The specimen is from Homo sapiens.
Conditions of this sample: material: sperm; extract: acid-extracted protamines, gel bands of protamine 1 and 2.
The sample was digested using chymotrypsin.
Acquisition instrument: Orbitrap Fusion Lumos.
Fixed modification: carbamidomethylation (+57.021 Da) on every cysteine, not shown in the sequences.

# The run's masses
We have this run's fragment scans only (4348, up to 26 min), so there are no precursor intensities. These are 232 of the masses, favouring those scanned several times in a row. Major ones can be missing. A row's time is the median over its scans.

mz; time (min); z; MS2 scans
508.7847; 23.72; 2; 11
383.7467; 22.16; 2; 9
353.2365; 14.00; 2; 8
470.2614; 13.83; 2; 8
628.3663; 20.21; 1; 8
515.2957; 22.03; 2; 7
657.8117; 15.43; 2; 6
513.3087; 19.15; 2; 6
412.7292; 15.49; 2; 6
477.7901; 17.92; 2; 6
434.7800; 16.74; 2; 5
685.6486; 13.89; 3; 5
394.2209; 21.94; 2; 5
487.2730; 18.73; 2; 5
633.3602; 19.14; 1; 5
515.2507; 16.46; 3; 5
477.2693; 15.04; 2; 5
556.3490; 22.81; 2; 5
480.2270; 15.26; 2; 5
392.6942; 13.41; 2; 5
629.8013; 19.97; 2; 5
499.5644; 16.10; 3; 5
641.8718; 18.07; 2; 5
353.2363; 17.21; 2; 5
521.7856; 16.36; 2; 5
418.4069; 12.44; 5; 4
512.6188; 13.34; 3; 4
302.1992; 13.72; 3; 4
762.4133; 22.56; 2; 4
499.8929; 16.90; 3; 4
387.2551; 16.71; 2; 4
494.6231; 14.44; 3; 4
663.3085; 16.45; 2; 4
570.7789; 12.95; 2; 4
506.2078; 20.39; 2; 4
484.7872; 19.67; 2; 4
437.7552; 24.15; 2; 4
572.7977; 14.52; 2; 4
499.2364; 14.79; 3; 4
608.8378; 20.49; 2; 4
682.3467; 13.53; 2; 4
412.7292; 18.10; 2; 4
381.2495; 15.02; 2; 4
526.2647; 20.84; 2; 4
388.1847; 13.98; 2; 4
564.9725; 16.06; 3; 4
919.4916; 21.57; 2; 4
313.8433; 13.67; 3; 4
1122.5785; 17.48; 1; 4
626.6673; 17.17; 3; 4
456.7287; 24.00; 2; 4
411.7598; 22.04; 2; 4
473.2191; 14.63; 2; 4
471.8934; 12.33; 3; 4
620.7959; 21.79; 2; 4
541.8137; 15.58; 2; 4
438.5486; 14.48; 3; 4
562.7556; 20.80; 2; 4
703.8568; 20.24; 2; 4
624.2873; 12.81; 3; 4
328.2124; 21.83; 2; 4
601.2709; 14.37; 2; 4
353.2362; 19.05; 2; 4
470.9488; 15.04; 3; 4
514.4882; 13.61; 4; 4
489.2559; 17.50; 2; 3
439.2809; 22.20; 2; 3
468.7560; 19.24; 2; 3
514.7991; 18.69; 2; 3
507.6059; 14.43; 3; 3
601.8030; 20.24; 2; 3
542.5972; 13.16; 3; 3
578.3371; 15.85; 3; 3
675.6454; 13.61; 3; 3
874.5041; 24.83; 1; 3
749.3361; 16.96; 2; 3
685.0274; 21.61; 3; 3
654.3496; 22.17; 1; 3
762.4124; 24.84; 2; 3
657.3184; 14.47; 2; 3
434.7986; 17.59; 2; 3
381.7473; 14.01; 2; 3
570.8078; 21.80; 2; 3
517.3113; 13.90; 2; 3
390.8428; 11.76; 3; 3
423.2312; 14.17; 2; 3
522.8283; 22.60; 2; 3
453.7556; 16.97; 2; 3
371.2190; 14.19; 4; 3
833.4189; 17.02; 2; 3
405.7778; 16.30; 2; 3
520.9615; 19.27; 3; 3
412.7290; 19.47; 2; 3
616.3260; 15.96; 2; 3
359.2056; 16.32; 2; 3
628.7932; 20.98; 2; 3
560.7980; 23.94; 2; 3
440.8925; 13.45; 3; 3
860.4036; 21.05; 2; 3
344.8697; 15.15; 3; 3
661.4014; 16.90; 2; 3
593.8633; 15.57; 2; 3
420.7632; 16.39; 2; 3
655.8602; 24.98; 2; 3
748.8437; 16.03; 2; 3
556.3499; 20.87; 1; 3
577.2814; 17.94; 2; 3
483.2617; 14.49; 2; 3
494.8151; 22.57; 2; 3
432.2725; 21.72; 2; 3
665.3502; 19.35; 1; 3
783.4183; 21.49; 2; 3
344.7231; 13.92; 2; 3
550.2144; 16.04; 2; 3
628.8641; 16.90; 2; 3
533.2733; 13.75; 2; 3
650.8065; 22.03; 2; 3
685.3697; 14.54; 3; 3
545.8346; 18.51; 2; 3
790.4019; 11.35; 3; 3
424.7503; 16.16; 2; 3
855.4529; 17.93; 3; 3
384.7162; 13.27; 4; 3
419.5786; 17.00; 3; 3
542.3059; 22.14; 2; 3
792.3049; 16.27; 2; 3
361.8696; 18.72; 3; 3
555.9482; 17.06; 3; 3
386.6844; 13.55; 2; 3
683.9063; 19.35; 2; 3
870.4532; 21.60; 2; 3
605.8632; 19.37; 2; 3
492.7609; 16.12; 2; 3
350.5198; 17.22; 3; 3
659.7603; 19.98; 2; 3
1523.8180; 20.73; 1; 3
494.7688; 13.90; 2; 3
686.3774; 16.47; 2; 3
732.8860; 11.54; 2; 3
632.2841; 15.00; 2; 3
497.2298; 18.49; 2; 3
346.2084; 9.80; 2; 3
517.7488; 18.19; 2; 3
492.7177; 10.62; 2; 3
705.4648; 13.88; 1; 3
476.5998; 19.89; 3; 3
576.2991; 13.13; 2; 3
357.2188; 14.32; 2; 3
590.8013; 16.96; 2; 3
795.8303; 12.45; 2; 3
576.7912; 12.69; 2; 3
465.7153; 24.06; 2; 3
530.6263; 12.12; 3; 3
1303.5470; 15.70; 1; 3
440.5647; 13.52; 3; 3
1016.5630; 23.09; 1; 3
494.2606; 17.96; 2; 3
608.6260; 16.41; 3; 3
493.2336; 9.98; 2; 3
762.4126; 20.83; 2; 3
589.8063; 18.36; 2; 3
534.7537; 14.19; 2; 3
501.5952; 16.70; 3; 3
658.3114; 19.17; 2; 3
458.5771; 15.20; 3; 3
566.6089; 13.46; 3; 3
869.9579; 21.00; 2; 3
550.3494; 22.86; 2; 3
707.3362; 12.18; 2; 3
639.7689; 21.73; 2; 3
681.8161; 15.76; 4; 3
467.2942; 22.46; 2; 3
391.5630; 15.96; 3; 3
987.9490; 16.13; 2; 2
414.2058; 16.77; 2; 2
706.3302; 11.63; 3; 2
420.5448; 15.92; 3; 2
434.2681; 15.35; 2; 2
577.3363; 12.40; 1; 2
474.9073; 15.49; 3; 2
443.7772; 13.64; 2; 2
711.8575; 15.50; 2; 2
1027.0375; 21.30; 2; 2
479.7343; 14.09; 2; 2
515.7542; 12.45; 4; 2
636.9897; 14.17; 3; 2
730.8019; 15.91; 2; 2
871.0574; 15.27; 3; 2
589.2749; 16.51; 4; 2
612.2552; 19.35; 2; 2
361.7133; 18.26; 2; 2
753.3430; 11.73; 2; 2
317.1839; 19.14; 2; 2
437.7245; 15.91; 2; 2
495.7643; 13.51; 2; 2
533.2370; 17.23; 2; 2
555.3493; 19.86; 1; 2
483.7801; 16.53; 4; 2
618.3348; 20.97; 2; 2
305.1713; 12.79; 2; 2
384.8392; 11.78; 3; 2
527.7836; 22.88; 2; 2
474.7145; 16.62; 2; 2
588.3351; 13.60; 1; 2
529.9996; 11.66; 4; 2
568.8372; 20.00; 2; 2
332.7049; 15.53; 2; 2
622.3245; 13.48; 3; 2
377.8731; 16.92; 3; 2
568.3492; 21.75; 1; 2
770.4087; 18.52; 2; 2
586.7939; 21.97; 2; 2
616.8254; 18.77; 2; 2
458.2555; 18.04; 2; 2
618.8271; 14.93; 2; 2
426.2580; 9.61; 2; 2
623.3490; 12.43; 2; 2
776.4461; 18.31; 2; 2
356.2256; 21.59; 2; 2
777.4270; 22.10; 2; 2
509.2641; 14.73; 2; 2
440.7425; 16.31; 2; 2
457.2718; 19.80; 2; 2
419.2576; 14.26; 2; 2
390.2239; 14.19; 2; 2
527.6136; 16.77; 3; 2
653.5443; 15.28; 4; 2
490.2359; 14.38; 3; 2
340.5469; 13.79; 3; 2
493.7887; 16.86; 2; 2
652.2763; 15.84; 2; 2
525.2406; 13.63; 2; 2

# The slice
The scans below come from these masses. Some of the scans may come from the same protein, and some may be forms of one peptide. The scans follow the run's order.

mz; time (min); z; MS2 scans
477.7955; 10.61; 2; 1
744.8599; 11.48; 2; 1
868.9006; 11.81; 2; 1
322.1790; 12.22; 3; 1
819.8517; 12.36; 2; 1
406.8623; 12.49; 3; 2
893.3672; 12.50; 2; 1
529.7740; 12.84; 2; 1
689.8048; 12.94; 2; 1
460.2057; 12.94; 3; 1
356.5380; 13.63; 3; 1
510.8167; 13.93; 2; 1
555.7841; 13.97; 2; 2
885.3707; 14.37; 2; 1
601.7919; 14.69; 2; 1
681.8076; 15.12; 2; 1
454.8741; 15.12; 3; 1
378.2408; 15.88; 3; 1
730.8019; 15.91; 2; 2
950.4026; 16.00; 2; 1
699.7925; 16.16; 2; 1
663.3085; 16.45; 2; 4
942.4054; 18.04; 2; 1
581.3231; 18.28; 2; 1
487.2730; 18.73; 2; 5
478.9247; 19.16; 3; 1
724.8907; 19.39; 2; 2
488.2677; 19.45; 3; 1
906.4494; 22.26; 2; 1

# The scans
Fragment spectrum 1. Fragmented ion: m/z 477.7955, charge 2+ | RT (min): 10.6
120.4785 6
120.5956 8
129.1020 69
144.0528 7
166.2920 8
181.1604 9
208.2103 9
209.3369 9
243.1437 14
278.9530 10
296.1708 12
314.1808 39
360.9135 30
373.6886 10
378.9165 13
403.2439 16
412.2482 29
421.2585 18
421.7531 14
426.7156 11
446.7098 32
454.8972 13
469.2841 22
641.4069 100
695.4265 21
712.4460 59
Hits:
* GGKAPRKQL (99%)
From: Histone H3.3 (H3-3A, P84243) (or a close relative)
Peak identities: b_3 = 243.1437, b_4-H2O = 296.1708, b_4 = 314.1808, b_8-H2O 2+ = 403.2439, b_8 2+ = 412.2482, precursor-NH3 2+ = 469.2841, y_5 = 641.4069, b_7 = 695.4265, y_6 = 712.4460

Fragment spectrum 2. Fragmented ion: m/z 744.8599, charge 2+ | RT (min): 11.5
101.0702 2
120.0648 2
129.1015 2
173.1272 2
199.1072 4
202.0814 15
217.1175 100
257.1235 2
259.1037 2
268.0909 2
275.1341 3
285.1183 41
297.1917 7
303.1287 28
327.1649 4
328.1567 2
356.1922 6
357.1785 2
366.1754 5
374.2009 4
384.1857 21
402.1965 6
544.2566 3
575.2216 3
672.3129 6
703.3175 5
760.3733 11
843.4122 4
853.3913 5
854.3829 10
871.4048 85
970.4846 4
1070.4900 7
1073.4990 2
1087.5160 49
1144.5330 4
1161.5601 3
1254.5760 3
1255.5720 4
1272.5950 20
Hits:
* SNTVPAKSCQAQPT (99%)
From: Kappa-casein (CSN3, P02668, Bos taurus), a common contaminant
Peak identities: imm(Q) = 101.0702, y_1 = 120.0648, y_2-H2O = 199.1072, b_2 = 202.0814, y_2 = 217.1175, a_3 = 275.1341, b_3-H2O = 285.1183, internal PAK = 297.1917, b_3 = 303.1287, y_3-H2O = 327.1649, a_4 = 374.2009, b_4-H2O = 384.1857, b_4 = 402.1965, y_10 2+ = 544.2566, internal PAKSCQ = 672.3129, y_10-NH3 = 1070.4900, b_10 = 1073.4990, y_10 = 1087.5160, b_11 = 1144.5330, b_12-H2O = 1254.5760, b_12-NH3 = 1255.5720, b_12 = 1272.5950

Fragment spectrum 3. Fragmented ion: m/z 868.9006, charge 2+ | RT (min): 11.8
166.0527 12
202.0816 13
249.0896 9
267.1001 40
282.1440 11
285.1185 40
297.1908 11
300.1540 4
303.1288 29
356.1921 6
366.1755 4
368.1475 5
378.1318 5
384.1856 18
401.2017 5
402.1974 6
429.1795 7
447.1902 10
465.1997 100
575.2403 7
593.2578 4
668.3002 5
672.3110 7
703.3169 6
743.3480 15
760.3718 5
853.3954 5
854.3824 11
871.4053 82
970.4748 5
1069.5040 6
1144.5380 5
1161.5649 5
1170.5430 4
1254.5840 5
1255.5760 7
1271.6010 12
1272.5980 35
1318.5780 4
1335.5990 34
Compared with scan 2, the neutral mass is about 248.08 Da heavier. Shared peaks include scan 2's b_2, b_3, b_4, b_11 and b_12. Shifted by that mass, divided by the ion's charge: scan 2's y_1 to 368.1475 (y_3 here), y_2 to 465.1997 (y_4 here), y_10 to 1335.5990 (y_12 here), y_10 2+ to 668.3002 (y_12 2+ here).
Hits:
* SNTVPAKSCQAQPTTM(+15.99) (99%)
From: Kappa-casein (CSN3, P02668, Bos taurus), a common contaminant
Peak identities: y_1 = 166.0527, b_2 = 202.0816, y_2-H2O = 249.0896, y_2 = 267.1001, internal PTT-H2O = 282.1440, b_3-H2O = 285.1185, internal PAK = 297.1908, internal PTT = 300.1540, b_3 = 303.1288, y_3 = 368.1475, b_4-H2O = 384.1856, y_4-CH4SO = 401.2017, b_4 = 402.1974, y_4-H2O = 447.1902, y_4 = 465.1997, y_5 = 593.2578, y_12 2+ = 668.3002, internal PAKSCQ = 672.3110, b_11 = 1144.5380, b_12-H2O = 1254.5840, b_12-NH3 = 1255.5760, y_12-CH4SO = 1271.6010, b_12 = 1272.5980, y_12-NH3 = 1318.5780, y_12 = 1335.5990

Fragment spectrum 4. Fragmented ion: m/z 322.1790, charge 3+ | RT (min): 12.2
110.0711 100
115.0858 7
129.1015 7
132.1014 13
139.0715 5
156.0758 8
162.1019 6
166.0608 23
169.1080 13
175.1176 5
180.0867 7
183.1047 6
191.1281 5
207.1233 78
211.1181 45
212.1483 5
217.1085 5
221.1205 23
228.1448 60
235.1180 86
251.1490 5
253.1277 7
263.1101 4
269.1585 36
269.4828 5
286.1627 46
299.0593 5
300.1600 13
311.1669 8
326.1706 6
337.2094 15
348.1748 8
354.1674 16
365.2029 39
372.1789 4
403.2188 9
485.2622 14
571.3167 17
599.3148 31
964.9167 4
Hits:
* ARHPHPHL (99%)
From: Kappa-casein (CSN3, P02668, Bos taurus), a common contaminant
Peak identities: imm(H) = 110.0711, y_1 = 132.1014, b_3 2+ = 183.1047, internal HP-CO = 207.1233, b_2-NH3 = 211.1181, b_2 = 228.1448, internal HP = 235.1180, y_2-H2O = 251.1490, y_2 = 269.1585, b_5 2+ = 300.1600, a_3 = 337.2094, b_3-NH3 = 348.1748, b_3 = 365.2029, internal HPH = 372.1789, y_4-H2O = 485.2622, a_5 = 571.3167, b_5 = 599.3148

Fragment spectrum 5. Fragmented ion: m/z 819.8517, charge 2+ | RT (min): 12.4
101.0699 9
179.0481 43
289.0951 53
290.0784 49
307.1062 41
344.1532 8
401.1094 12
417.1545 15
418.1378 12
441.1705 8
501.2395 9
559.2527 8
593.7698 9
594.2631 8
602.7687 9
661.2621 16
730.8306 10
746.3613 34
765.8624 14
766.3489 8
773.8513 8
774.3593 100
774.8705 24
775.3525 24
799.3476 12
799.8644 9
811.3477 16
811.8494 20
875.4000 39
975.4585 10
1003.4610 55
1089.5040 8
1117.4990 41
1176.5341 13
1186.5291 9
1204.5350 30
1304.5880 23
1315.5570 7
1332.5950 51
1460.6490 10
Hits:
* RGEGTCITQNSQQC (99%)
From: Acrosomal protein SP-10 (ACRV1, P26436)
Peak identities: imm(Q) = 101.0699, y_1 = 179.0481, y_2-H2O = 289.0951, y_2-NH3 = 290.0784, y_2 = 307.1062, internal TQN = 344.1532, y_3-H2O = 417.1545, y_3-NH3 = 418.1378, b_5 = 501.2395, b_10 2+ = 559.2527, b_11-H2O 2+ = 593.7698, b_11-NH3 2+ = 594.2631, b_11 2+ = 602.7687, b_6 = 661.2621, b_13 2+ = 730.8306, a_7 = 746.3613, b_7 = 774.3593, b_8 = 875.4000, a_9 = 975.4585, b_9 = 1003.4610, a_10 = 1089.5040, b_10 = 1117.4990, a_11 = 1176.5341, b_11-H2O = 1186.5291, b_11 = 1204.5350, a_12 = 1304.5880, b_12-NH3 = 1315.5570, b_12 = 1332.5950, b_13 = 1460.6490

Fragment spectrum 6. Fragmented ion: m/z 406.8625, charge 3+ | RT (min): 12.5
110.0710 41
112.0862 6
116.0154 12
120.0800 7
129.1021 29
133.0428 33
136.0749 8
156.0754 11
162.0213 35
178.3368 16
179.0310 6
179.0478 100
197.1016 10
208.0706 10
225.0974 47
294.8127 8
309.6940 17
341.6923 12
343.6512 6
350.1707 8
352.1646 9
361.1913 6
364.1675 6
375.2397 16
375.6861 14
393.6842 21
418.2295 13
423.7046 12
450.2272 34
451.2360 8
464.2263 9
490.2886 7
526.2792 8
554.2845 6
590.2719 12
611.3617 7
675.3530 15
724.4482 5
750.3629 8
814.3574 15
Hits:
* SHGTRM(+15.99)QIIC (99%)
From: Acrosomal protein SP-10 (ACRV1, P26436)
Peak identities: imm(H) = 110.0710, imm(R-NH3) = 112.0862, imm(C(cam)) = 133.0428, y_1 = 179.0478, a_2 = 197.1016, b_2 = 225.0974, b_6 2+ = 343.6512, b_8 2+ = 464.2263, b_7-CH4SO = 750.3629, b_7 = 814.3574

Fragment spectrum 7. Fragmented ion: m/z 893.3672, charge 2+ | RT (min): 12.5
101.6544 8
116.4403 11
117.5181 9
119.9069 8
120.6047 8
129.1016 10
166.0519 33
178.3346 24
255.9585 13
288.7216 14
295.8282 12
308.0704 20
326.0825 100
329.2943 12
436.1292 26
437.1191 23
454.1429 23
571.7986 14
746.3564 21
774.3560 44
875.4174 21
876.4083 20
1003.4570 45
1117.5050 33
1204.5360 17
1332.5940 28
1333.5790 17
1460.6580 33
Compared with scan 5, this peptide measures about 147.03 Da heavier. The peaks in common include scan 5's b_7, b_8, b_9, b_10, b_11, b_12 and b_13. Shifted by that mass: scan 5's y_1 to 326.0825 (y_2 here), y_2 to 454.1429 (y_3 here).
Hits:
* RGEGTCITQNSQQCM(+15.99) (99%)
From: Acrosomal protein SP-10 (ACRV1, P26436)
Peak identities: y_1 = 166.0519, y_2-H2O = 308.0704, y_2 = 326.0825, y_3-H2O = 436.1292, y_3-NH3 = 437.1191, y_3 = 454.1429, a_7 = 746.3564, b_7 = 774.3560, b_8 = 875.4174, b_9 = 1003.4570, b_10 = 1117.5050, b_11 = 1204.5360, b_12 = 1332.5940, b_13 = 1460.6580

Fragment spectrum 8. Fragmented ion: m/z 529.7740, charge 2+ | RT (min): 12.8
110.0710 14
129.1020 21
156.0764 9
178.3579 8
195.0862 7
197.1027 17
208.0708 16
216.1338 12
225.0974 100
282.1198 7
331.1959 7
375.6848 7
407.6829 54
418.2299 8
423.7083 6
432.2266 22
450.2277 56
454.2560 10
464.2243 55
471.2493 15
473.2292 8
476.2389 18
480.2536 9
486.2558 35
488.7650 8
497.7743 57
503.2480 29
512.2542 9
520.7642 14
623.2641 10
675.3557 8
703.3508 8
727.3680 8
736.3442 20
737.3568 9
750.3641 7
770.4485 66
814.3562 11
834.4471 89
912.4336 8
Compared with scan 6, this peptide measures about 160.03 Da lighter. Shared peaks include scan 6's b_2, b_7 and b_8 2+.
Hits:
* SHGTRM(+15.99)QII (99%)
From: Acrosomal protein SP-10 (ACRV1, P26436)
Peak identities: imm(H) = 110.0710, internal HG = 195.0862, a_2 = 197.1027, b_2 = 225.0974, b_3 = 282.1198, b_7 2+ = 407.6829, y_8-CH4SO 2+ = 454.2560, b_8 2+ = 464.2243, y_8 2+ = 486.2558, precursor-CH4SO 2+ = 497.7743, y_4-NH3 = 503.2480, precursor-H2O 2+ = 520.7642, b_7-CH4SO = 750.3641, y_7-CH4SO = 770.4485, b_7 = 814.3562, y_7 = 834.4471

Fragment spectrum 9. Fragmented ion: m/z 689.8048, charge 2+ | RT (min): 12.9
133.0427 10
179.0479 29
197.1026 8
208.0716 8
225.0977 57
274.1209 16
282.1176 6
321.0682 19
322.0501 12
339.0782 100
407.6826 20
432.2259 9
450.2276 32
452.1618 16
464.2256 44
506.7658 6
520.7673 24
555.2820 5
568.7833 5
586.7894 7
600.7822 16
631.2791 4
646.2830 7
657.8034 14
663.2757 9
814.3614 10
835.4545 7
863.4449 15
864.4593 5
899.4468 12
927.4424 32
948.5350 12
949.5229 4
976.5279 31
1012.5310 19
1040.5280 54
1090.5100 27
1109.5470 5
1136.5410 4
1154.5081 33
Compared with scan 6, the neutral mass is about 160.03 Da heavier. Shared peaks include scan 6's b_2, b_7, b_8 2+ and y_1.
Hits:
* SHGTRM(+15.99)QIICC (99%)
From: Acrosomal protein SP-10 (ACRV1, P26436)
Peak identities: imm(C(cam)) = 133.0427, y_1 = 179.0479, a_2 = 197.1026, b_2 = 225.0977, internal IC = 274.1209, b_3 = 282.1176, y_2-H2O = 321.0682, y_2 = 339.0782, b_7 2+ = 407.6826, y_3 = 452.1618, b_8 2+ = 464.2256, b_9 2+ = 520.7673, b_10 2+ = 600.7822, y_10 2+ = 646.2830, precursor-CH4SO 2+ = 657.8034, b_7 = 814.3614, b_8-CH4SO = 863.4449, a_8 = 899.4468, b_8 = 927.4424, b_9-CH4SO = 976.5279, a_9 = 1012.5310, b_9 = 1040.5280, y_9-CH4SO = 1090.5100, y_9 = 1154.5081

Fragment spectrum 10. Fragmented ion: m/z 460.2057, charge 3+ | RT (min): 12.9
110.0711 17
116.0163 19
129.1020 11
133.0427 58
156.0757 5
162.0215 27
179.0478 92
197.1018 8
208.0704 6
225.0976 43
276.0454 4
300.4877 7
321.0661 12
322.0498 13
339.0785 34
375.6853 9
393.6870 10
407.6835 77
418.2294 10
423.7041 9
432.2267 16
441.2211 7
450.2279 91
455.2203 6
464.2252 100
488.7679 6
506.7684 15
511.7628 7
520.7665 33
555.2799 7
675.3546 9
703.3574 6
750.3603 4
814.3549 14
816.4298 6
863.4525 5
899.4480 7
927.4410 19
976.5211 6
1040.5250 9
Same neutral mass as scan 9, at another charge and at about the same time. Shared peaks include that scan's b_7, b_7 2+, b_8, b_8 2+, b_9, b_9 2+, y_1 and y_2.
Hits:
* SHGTRM(+15.99)QIICC (99%)
From: Acrosomal protein SP-10 (ACRV1, P26436)
Peak identities: imm(H) = 110.0711, imm(C(cam)) = 133.0427, y_1 = 179.0478, a_2 = 197.1018, b_2 = 225.0976, y_2-H2O = 321.0661, y_2 = 339.0785, b_7 2+ = 407.6835, b_8-H2O 2+ = 455.2203, b_8 2+ = 464.2252, b_9-H2O 2+ = 511.7628, b_9 2+ = 520.7665, b_7-CH4SO = 750.3603, b_7 = 814.3549, a_8 = 899.4480, b_8 = 927.4410, b_9 = 1040.5250

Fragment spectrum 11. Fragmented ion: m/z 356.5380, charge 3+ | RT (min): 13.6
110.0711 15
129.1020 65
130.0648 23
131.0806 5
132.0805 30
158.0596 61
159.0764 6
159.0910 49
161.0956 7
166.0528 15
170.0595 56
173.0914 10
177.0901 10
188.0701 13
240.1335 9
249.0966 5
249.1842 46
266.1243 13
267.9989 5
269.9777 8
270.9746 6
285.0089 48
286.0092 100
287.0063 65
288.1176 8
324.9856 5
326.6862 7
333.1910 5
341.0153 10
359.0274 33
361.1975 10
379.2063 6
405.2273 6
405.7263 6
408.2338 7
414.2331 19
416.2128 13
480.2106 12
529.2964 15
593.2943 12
Hits:
* HQIKVEKW (40%)
From: Calcium-binding tyrosine phosphorylation-regulated protein (CABYR, O75952), if the peptide is right
Peak identities: imm(H) = 110.0711, imm(W) = 159.0910, b_2-NH3 = 249.0966, b_2 = 266.1243, y_2 = 333.1910, b_3-H2O = 361.1975, b_3 = 379.2063

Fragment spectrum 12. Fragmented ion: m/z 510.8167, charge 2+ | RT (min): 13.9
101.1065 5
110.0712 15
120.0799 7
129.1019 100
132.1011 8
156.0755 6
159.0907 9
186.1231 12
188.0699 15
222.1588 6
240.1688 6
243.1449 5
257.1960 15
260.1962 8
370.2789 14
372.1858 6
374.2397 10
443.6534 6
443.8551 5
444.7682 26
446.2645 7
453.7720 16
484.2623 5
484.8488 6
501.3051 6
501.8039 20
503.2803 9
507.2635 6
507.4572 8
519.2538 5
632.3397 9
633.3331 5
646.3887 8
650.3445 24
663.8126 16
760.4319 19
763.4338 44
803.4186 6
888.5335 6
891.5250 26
Hits:
* KKIFEGGKL isolated at M+1 (99%)
From: Acrosomal protein SP-10 (ACRV1, P26436)
Peak identities: a_1 = 101.1065, imm(F) = 120.0799, y_1 = 132.1011, internal GK = 186.1231, b_2-NH3 = 240.1688, internal GGK = 243.1449, b_2 = 257.1960, y_2 = 260.1962, b_3 = 370.2789, internal EGGK = 372.1858, y_4 = 374.2397, b_8 2+ = 444.7682, y_8 2+ = 446.2645, precursor-H2O 2+ = 501.3051, precursor-NH3 2+ = 501.8039, y_5 = 503.2803, y_6-H2O = 632.3397, b_5 = 646.3887, y_6 = 650.3445, b_7 = 760.4319, y_7 = 763.4338, b_8 = 888.5335, y_8 = 891.5250

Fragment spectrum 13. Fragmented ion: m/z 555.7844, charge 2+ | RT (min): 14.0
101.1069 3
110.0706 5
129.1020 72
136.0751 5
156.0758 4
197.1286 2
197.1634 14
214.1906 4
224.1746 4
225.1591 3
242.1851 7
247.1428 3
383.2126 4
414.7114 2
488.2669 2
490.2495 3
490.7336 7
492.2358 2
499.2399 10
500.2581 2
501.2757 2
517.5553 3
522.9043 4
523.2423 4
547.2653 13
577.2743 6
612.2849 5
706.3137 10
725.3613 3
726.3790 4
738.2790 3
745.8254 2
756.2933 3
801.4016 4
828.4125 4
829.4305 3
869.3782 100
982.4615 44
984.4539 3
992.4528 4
Hits:
* KIYERCEL (99%)
From: Sperm acrosome-associated protein 5 (SPACA5, Q96QH8)
Peak identities: a_1 = 101.1069, imm(Y) = 136.0751, a_2 = 214.1906, b_2-H2O = 224.1746, b_2-NH3 = 225.1591, b_2 = 242.1851, precursor-NH3 2+ = 547.2653, y_4 = 577.2743, y_5 = 706.3137, y_6 = 869.3782, y_7 = 982.4615

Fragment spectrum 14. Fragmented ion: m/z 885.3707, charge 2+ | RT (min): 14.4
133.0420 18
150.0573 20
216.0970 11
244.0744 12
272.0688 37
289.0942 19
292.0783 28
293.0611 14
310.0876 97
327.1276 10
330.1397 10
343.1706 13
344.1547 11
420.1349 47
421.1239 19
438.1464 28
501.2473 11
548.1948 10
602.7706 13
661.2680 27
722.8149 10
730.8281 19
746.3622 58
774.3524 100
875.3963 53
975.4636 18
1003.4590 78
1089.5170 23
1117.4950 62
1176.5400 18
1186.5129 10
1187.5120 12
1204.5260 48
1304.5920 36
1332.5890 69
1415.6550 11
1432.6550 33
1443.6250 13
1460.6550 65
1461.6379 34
Relative to scan 7, the neutral mass is about 15.99 Da lighter. The peaks in common include scan 7's b_7, b_9, b_10, b_11, b_12 and b_13. Shifted by that mass: that scan's y_1 to 150.0573, y_2 to 310.0876, y_3 to 438.1464.
Hits:
* RGEGTCITQNSQQCM (99%)
From: Acrosomal protein SP-10 (ACRV1, P26436)
Peak identities: imm(C(cam)) = 133.0420, y_1 = 150.0573, internal SQ = 216.0970, internal QC = 289.0942, y_2-H2O = 292.0783, y_2 = 310.0876, internal QNS = 330.1397, b_3 = 343.1706, internal TQN = 344.1547, y_3-H2O = 420.1349, y_3-NH3 = 421.1239, y_3 = 438.1464, y_4-H2O = 548.1948, b_11 2+ = 602.7706, b_6 = 661.2680, b_13 2+ = 730.8281, a_7 = 746.3622, b_7 = 774.3524, b_8 = 875.3963, a_9 = 975.4636, b_9 = 1003.4590, b_10 = 1117.4950, a_11 = 1176.5400, b_11-H2O = 1186.5129, b_11-NH3 = 1187.5120, b_11 = 1204.5260, a_12 = 1304.5920, b_12 = 1332.5890, a_13 = 1432.6550, b_13-NH3 = 1443.6250, b_13 = 1460.6550

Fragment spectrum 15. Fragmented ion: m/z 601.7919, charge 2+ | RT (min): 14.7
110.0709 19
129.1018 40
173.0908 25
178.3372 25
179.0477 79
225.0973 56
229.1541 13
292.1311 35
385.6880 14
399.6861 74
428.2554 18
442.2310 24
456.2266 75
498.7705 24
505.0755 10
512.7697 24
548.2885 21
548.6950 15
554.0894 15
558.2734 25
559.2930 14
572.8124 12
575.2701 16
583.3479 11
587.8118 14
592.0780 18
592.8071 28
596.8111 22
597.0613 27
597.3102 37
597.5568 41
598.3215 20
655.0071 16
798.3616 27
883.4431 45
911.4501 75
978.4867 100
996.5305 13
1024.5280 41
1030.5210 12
Compared with scan 6, the neutral mass is about 16.00 Da lighter. Recurring here: scan 6's b_2 and y_1. Moved by the same mass, divided by the ion's charge: that scan's b_7 to 798.3616, b_8 2+ to 456.2266.
Hits:
* SHGTRMQIIC (99%)
From: Acrosomal protein SP-10 (ACRV1, P26436)
Peak identities: imm(H) = 110.0709, y_1 = 179.0477, b_2 = 225.0973, y_2 = 292.1311, b_7 2+ = 399.6861, b_8 2+ = 456.2266, b_9 2+ = 512.7697, y_9 2+ = 558.2734, b_7 = 798.3616, b_8 = 911.4501, y_8 = 978.4867, a_9 = 996.5305, b_9 = 1024.5280

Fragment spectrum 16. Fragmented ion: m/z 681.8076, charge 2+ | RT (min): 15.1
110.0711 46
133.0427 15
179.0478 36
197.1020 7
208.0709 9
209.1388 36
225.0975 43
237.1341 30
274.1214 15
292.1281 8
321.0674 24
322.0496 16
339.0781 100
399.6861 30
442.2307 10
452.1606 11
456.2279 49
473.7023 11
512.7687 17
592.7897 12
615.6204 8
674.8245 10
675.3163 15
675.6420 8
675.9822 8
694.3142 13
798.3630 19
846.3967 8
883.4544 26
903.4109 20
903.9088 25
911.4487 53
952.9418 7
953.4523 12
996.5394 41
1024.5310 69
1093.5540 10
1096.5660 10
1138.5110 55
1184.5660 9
Compared with scan 9, this peptide measures about 15.99 Da lighter. Recurring here: that scan's b_2, y_1, y_2 and y_3. Shifted by that mass, divided by the ion's charge: scan 9's b_7 to 798.3630, b_7 2+ to 399.6861, b_8 to 911.4487, b_8 2+ to 456.2279, b_9 to 1024.5310.
Hits:
* SHGTRMQIICC (99%)
From: Acrosomal protein SP-10 (ACRV1, P26436)
Peak identities: imm(H) = 110.0711, imm(C(cam)) = 133.0427, y_1 = 179.0478, a_2 = 197.1020, b_2 = 225.0975, internal IC = 274.1214, y_2-H2O = 321.0674, y_2 = 339.0781, b_7 2+ = 399.6861, y_3 = 452.1606, b_8 2+ = 456.2279, b_9 2+ = 512.7687, b_10 2+ = 592.7897, b_7 = 798.3630, a_8 = 883.4544, b_8 = 911.4487, a_9 = 996.5394, b_9 = 1024.5310, y_9 = 1138.5110, b_10 = 1184.5660

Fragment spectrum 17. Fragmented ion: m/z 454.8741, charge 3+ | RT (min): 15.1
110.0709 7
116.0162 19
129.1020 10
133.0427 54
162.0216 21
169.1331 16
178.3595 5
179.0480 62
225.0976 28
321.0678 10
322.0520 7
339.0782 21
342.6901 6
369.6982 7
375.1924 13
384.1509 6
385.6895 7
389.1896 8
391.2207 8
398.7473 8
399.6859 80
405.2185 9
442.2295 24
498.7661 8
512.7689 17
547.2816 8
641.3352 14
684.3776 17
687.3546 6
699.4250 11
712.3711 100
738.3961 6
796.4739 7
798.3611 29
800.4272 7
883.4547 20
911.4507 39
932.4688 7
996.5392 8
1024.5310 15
Same neutral mass as scan 16, at another charge and at about the same time. The peaks in common include scan 16's b_2, b_7, b_7 2+, b_8, b_9, b_9 2+, y_1 and y_2.
Hits:
* SHGTRMQIICC (99%)
From: Acrosomal protein SP-10 (ACRV1, P26436)
Peak identities: imm(H) = 110.0709, imm(C(cam)) = 133.0427, y_1 = 179.0480, b_2 = 225.0976, y_2-H2O = 321.0678, y_2 = 339.0782, b_7 2+ = 399.6859, b_9 2+ = 512.7689, b_7 = 798.3611, a_8 = 883.4547, b_8 = 911.4507, a_9 = 996.5392, b_9 = 1024.5310

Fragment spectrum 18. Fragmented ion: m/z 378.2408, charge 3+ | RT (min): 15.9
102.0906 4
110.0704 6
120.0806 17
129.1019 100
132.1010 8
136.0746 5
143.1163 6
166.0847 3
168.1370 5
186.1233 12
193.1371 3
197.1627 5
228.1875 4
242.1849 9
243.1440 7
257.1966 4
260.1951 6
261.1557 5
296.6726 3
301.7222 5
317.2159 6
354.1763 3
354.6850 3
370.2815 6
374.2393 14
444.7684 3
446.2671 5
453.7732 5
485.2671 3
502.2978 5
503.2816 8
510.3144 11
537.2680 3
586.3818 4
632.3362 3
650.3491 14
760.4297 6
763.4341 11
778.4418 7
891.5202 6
Hits:
* LKKIFEGGKL (99%)
From: Acrosomal protein SP-10 (ACRV1, P26436)
Peak identities: imm(F) = 120.0806, y_1 = 132.1010, b_2 = 242.1849, internal GGK = 243.1440, y_2 = 260.1951, y_3 = 317.2159, b_3 = 370.2815, y_4 = 374.2393, y_8 2+ = 446.2671, y_5-H2O = 485.2671, y_5 = 503.2816, y_9 2+ = 510.3144, y_6-H2O = 632.3362, y_6 = 650.3491, y_7 = 763.4341, y_8 = 891.5202

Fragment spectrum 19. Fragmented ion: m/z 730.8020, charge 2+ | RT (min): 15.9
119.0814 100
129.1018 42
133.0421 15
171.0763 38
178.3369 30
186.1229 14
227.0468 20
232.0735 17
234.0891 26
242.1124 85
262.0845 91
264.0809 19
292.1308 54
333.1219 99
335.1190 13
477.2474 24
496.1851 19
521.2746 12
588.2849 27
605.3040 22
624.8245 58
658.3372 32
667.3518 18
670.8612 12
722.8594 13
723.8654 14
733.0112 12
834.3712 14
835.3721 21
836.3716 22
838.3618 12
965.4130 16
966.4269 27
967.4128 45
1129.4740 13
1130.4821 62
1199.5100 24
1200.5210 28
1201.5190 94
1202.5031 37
Hits:
* TCAYMNDQGKCL (99%)
From: Acrosomal protein SP-10 (ACRV1, P26436)
Peak identities: imm(C(cam)) = 133.0421, a_2 = 234.0891, b_2 = 262.0845, y_2 = 292.1308, b_3 = 333.1219, y_4 = 477.2474, b_4 = 496.1851, y_5-NH3 = 588.2849, y_5 = 605.3040, y_7 = 834.3712, y_8 = 965.4130, y_10 = 1199.5100, y_10 13C = 1200.5210

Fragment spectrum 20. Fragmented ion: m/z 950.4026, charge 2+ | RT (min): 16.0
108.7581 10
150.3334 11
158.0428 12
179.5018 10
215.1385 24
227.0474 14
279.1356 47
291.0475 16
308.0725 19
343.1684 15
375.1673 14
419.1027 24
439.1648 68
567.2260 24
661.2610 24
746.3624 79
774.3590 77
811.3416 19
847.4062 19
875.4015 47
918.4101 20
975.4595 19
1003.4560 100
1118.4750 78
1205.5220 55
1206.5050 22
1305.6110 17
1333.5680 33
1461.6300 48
Relative to scan 7, the neutral mass is about 114.07 Da heavier. Recurring here: that scan's b_7, b_8 and b_9.
Hits:
* RGEGTCITQN(+0.98)SQQCM(+15.99)L (98%)
From: Acrosomal protein SP-10 (ACRV1, P26436)
Peak identities: y_2-CH4SO = 215.1385, y_2 = 279.1356, internal CM(+15.99) = 308.0725, b_3 = 343.1684, y_3-CH4SO = 375.1673, y_3 = 439.1648, y_4 = 567.2260, b_6 = 661.2610, b_7 = 774.3590, b_14 2+ = 811.3416, a_8 = 847.4062, b_8 = 875.4015, a_9 = 975.4595, b_9 = 1003.4560, b_10 = 1118.4750, b_11 = 1205.5220, b_12 = 1333.5680, b_13 = 1461.6300

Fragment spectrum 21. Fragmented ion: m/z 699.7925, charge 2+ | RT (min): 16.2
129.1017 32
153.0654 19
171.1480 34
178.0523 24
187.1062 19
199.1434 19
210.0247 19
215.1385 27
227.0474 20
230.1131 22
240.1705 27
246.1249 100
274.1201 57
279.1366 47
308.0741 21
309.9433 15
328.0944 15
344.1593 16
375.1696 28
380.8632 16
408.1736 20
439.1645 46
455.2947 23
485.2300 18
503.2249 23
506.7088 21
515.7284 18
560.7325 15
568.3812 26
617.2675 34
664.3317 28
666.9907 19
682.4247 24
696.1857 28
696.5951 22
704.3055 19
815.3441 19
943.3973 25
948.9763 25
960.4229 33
Relative to scan 20, this peptide measures about 501.22 Da lighter. The peaks in common include scan 20's y_2 and y_3. Shifted by that mass: that scan's b_10 to 617.2675 (b_5 here), b_11 to 704.3055 (b_6 here), b_13 to 960.4229 (b_8 here).
Hits:
* CITQNSQQCM(+15.99)L (99%)
From: Acrosomal protein SP-10 (ACRV1, P26436)
Peak identities: y_2-CH4SO = 215.1385, internal TQ = 230.1131, a_2 = 246.1249, b_2 = 274.1201, y_2 = 279.1366, internal CM(+15.99) = 308.0741, b_3 = 375.1696, y_3 = 439.1645, b_4 = 503.2249, b_5 = 617.2675, b_6 = 704.3055, b_7-NH3 = 815.3441, b_8-NH3 = 943.3973, b_8 = 960.4229

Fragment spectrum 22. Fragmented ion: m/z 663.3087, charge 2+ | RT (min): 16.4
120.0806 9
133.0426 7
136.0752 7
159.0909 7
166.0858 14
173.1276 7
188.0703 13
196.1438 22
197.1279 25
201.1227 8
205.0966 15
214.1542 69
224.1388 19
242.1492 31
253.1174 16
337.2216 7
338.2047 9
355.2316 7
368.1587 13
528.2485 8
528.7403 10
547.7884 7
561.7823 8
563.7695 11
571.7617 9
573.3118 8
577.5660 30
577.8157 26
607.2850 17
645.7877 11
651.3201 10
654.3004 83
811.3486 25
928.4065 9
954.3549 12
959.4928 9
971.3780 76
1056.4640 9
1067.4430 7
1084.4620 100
Hits:
* QIICCRNQSF (99%)
From: Acrosomal protein SP-10 (ACRV1, P26436)
Peak identities: imm(F) = 120.0806, imm(C(cam)) = 133.0426, y_1 = 166.0858, a_2 = 214.1542, b_2-H2O = 224.1388, b_2 = 242.1492, y_2 = 253.1174, b_3-H2O = 337.2216, b_3-NH3 = 338.2047, b_3 = 355.2316, b_8-H2O 2+ = 528.2485, b_8-NH3 2+ = 528.7403, b_9-H2O 2+ = 571.7617, y_5 = 651.3201, precursor-H2O 2+ = 654.3004, y_6 = 811.3486, b_7-NH3 = 928.4065, y_7-NH3 = 954.3549, y_7 = 971.3780, b_8-NH3 = 1056.4640, y_8-NH3 = 1067.4430, y_8 = 1084.4620

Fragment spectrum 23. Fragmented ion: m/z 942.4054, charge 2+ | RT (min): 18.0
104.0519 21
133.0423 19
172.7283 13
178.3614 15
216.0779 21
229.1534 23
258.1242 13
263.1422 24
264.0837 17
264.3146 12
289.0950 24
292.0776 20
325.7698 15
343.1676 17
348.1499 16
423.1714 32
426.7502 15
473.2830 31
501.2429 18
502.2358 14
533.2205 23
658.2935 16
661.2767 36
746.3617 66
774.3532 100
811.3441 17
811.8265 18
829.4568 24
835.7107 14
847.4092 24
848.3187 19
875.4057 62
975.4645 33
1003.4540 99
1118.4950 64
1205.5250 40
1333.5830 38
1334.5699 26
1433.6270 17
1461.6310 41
Relative to scan 20, the neutral mass is about 15.99 Da lighter. The peaks in common include that scan's b_7, b_8, b_9, b_10, b_11, b_12, b_13 and b_14 2+. Shifted by that mass: that scan's y_2 to 263.1422, y_3 to 423.1714.
Hits:
* RGEGTCITQN(+0.98)SQQCML (99%)
From: Acrosomal protein SP-10 (ACRV1, P26436)
Peak identities: imm(M) = 104.0519, imm(C(cam)) = 133.0423, y_2 = 263.1422, internal CM-CO = 264.0837, internal QC = 289.0950, internal CM = 292.0776, b_3 = 343.1676, y_3 = 423.1714, b_5 = 501.2429, b_9 2+ = 502.2358, y_4-H2O = 533.2205, b_12-H2O 2+ = 658.2935, b_6 = 661.2767, a_7 = 746.3617, b_7 = 774.3532, b_14 2+ = 811.3441, a_8 = 847.4092, b_8 = 875.4057, a_9 = 975.4645, b_9 = 1003.4540, b_10 = 1118.4950, b_11 = 1205.5250, b_12 = 1333.5830, b_13 = 1461.6310

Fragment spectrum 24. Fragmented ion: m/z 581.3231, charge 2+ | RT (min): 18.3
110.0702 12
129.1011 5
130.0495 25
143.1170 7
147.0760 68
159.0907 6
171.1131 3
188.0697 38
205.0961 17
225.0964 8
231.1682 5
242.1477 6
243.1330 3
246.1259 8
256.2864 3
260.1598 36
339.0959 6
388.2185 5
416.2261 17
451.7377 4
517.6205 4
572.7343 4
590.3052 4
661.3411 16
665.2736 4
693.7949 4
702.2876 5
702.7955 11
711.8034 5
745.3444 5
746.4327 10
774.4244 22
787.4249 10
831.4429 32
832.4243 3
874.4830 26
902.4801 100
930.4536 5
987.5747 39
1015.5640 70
Hits:
* RFQSAAIGALQ (99%)
From: Histone H3.3 (H3-3A, P84243) (or a close relative)
Peak identities: y_1-NH3 = 130.0495, internal IG-CO = 143.1170, y_1 = 147.0760, internal IG = 171.1131, y_2-H2O = 242.1477, y_2-NH3 = 243.1330, y_2 = 260.1598, y_4 = 388.2185, b_8 2+ = 416.2261, b_5 = 590.3052, b_6 = 661.3411, a_7 = 746.4327, b_7 = 774.4244, b_8 = 831.4429, a_9 = 874.4830, b_9 = 902.4801, a_10 = 987.5747, b_10 = 1015.5640

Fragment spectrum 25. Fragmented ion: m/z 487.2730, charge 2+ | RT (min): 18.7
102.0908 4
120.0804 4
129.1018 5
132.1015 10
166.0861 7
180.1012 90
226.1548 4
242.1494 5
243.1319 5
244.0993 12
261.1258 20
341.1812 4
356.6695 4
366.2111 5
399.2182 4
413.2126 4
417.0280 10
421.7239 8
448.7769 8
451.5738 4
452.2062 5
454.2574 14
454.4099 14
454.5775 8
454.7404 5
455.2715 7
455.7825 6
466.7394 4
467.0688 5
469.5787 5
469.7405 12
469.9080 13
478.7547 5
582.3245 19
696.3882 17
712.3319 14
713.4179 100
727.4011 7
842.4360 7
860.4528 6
Hits:
* IM(+15.99)PKDIQL (75%)
From: Histone H3.3 (H3-3A, P84243) (or a close relative), if the peptide is right
Peak identities: y_1 = 132.1015, y_2-H2O = 242.1494, y_2-NH3 = 243.1319, b_2 = 261.1258, internal PKD = 341.1812, b_7-NH3 2+ = 413.2126, b_7 2+ = 421.7239, precursor-CH4SO 2+ = 455.2715, precursor-NH3 2+ = 478.7547, internal PKDIQ = 582.3245, y_6 = 713.4179, b_7 = 842.4360, y_7 = 860.4528

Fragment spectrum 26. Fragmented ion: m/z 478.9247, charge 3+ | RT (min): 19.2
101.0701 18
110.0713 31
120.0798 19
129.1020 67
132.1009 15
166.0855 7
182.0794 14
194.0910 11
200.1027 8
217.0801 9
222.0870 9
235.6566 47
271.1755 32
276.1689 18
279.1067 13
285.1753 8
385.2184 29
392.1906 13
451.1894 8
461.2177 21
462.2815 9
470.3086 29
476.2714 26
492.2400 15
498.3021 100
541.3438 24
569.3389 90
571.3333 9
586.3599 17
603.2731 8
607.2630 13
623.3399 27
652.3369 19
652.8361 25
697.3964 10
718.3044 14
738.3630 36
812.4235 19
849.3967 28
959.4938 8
Hits:
* VREIAQDFKTDL (99%)
From: Histone H3.3 (H3-3A, P84243) (or a close relative)
Peak identities: imm(Q) = 101.0701, b_2-NH3 2+ = 120.0798, y_1 = 132.1009, internal AQ = 200.1027, internal TD = 217.0801, b_5-H2O 2+ = 276.1689, b_5 2+ = 285.1753, b_3 = 385.2184, a_4 = 470.3086, y_4 = 476.2714, b_4 = 498.3021, a_5 = 541.3438, b_5 = 569.3389, y_5 = 623.3399, b_11 2+ = 652.3369, b_11 2+ 13C = 652.8361, b_6 = 697.3964, y_6 = 738.3630, b_7 = 812.4235, y_7-NH3 = 849.3967, b_8 = 959.4938

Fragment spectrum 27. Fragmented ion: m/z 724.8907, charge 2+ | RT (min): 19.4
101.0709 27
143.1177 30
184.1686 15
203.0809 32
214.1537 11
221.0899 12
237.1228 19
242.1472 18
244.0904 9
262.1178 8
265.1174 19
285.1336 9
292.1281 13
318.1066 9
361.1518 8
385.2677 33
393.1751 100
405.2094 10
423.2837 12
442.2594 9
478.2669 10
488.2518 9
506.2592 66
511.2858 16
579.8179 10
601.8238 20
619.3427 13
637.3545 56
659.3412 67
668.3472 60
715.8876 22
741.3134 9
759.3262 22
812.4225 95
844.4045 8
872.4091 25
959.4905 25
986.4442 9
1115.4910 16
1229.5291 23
Hits:
* VREIAQDFK(+14.02)TDL (40%)
From: Histone H3.3 (H3-3A, P84243) (or a close relative), if the peptide is right
Peak identities: imm(Q) = 101.0709, internal DFK(+14.02) = 405.2094, internal DFK(+14.02)T = 506.2592, b_10 2+ = 601.8238, y_5-H2O = 619.3427, y_5 = 637.3545, b_11 2+ = 659.3412, precursor-H2O 2+ = 715.8876, b_7 = 812.4225, b_8 = 959.4905

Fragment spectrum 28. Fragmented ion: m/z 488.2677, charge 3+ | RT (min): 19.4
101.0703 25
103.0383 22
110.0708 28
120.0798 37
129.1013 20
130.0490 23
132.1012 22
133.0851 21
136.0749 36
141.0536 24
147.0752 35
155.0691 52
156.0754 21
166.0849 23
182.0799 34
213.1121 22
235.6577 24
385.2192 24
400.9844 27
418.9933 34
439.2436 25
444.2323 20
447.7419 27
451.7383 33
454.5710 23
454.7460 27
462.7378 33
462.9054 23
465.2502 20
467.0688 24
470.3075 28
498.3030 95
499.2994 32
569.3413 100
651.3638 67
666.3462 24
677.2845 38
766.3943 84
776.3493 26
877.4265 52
Compared with scan 26, this peptide measures about 28.03 Da heavier. Recurring here: scan 26's b_3, b_4, b_5 and y_1. Moved by the same mass, divided by the ion's charge: that scan's b_11 2+ to 666.3462, y_5 to 651.3638, y_6 to 766.3943.
Hits:
* VREIAQDFK(+28.03)TDL (85%)
From: Histone H3.3 (H3-3A, P84243) (or a close relative)
Peak identities: imm(Q) = 101.0703, b_2-NH3 2+ = 120.0798, y_1 = 132.1012, b_3 = 385.2192, a_4 = 470.3075, b_4 = 498.3030, b_5 = 569.3413, y_5 = 651.3638, b_11 2+ = 666.3462, y_6 = 766.3943, y_7-NH3 = 877.4265

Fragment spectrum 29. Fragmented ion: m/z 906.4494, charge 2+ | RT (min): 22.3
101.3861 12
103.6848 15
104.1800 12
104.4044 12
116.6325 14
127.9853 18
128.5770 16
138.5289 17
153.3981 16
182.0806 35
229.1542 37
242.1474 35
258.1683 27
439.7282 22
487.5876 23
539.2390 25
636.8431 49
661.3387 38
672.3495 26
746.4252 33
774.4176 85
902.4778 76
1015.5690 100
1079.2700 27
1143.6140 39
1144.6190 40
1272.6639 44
Against scan 24, the neutral mass is about 650.25 Da heavier. The peaks in common include that scan's b_6, b_7, b_9 and b_10.
Hits:
* RFQSAAIGALQEASEAY (99%)
From: Histone H3.3 (H3-3A, P84243) (or a close relative)
Peak identities: y_1 = 182.0806, internal LQ = 242.1474, b_12 2+ = 636.8431, b_6 = 661.3387, b_13 2+ = 672.3495, a_7 = 746.4252, b_7 = 774.4176, b_9 = 902.4778, b_10 = 1015.5690, b_11 = 1143.6140, b_11 13C = 1144.6190, b_12 = 1272.6639

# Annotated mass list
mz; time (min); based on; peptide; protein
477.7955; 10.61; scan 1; GGKAPRKQL; H3-3A (or a close relative)
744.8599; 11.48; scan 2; SNTVPAKSCQAQPT; CSN3 of Bos taurus, a contaminant
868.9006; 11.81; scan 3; SNTVPAKSCQAQPTTM(+15.99); CSN3 of Bos taurus, a contaminant
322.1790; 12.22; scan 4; ARHPHPHL; CSN3 of Bos taurus, a contaminant
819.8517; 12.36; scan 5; RGEGTCITQNSQQC; ACRV1
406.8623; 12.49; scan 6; SHGTRM(+15.99)QIIC; ACRV1
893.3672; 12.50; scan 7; RGEGTCITQNSQQCM(+15.99); ACRV1
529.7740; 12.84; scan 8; SHGTRM(+15.99)QII; ACRV1
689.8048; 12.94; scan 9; SHGTRM(+15.99)QIICC; ACRV1
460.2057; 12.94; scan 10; SHGTRM(+15.99)QIICC; ACRV1
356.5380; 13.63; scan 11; HQIKVEKW (only a guess); CABYR, if the peptide is right
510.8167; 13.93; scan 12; KKIFEGGKL isolated at M+1; ACRV1
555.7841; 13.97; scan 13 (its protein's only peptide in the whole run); KIYERCEL; SPACA5 (rests on one peptide)
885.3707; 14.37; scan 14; RGEGTCITQNSQQCM; ACRV1
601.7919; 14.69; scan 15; SHGTRMQIIC; ACRV1
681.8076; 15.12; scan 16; SHGTRMQIICC; ACRV1
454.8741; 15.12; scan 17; SHGTRMQIICC; ACRV1
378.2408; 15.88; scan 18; LKKIFEGGKL; ACRV1
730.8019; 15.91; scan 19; TCAYMNDQGKCL; ACRV1
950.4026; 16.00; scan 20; RGEGTCITQN(+0.98)SQQCM(+15.99)L; ACRV1
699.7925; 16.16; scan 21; CITQNSQQCM(+15.99)L; ACRV1
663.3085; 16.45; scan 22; QIICCRNQSF; ACRV1
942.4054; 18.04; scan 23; RGEGTCITQN(+0.98)SQQCML; ACRV1
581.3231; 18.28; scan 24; RFQSAAIGALQ; H3-3A (or a close relative)
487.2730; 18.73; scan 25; IM(+15.99)PKDIQL (uncertain); H3-3A (or a close relative), if the peptide is right
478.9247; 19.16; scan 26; VREIAQDFKTDL; H3-3A (or a close relative)
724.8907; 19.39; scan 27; VREIAQDFK(+14.02)TDL (only a guess); H3-3A (or a close relative), if the peptide is right
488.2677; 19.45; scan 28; VREIAQDFK(+28.03)TDL; H3-3A (or a close relative)
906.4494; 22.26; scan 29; RFQSAAIGALQEASEAY; H3-3A (or a close relative)

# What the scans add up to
- Scans 1, 24, 26, 28 and 29: 4 peptides of Histone H3.3 (H3-3A, P84243). These scans cover residues 13-21 and 72-100 of its 136 residues. Each could also come from a close relative. Scans 25 and 27 may belong here too.
- Scans 2, 3 and 4: 3 peptides of Kappa-casein (CSN3, P02668, Bos taurus), a common contaminant. These scans cover residues 101-124 of its 190 residues.
- Scans 5, 6, 7, 8, 9, 10, 12, 14, 15, 16, 17, 18, 19, 20, 21, 22 and 23: 11 peptides of Acrosomal protein SP-10 (ACRV1, P26436). These scans cover residues 192-228 and 246-261 of its 265 residues.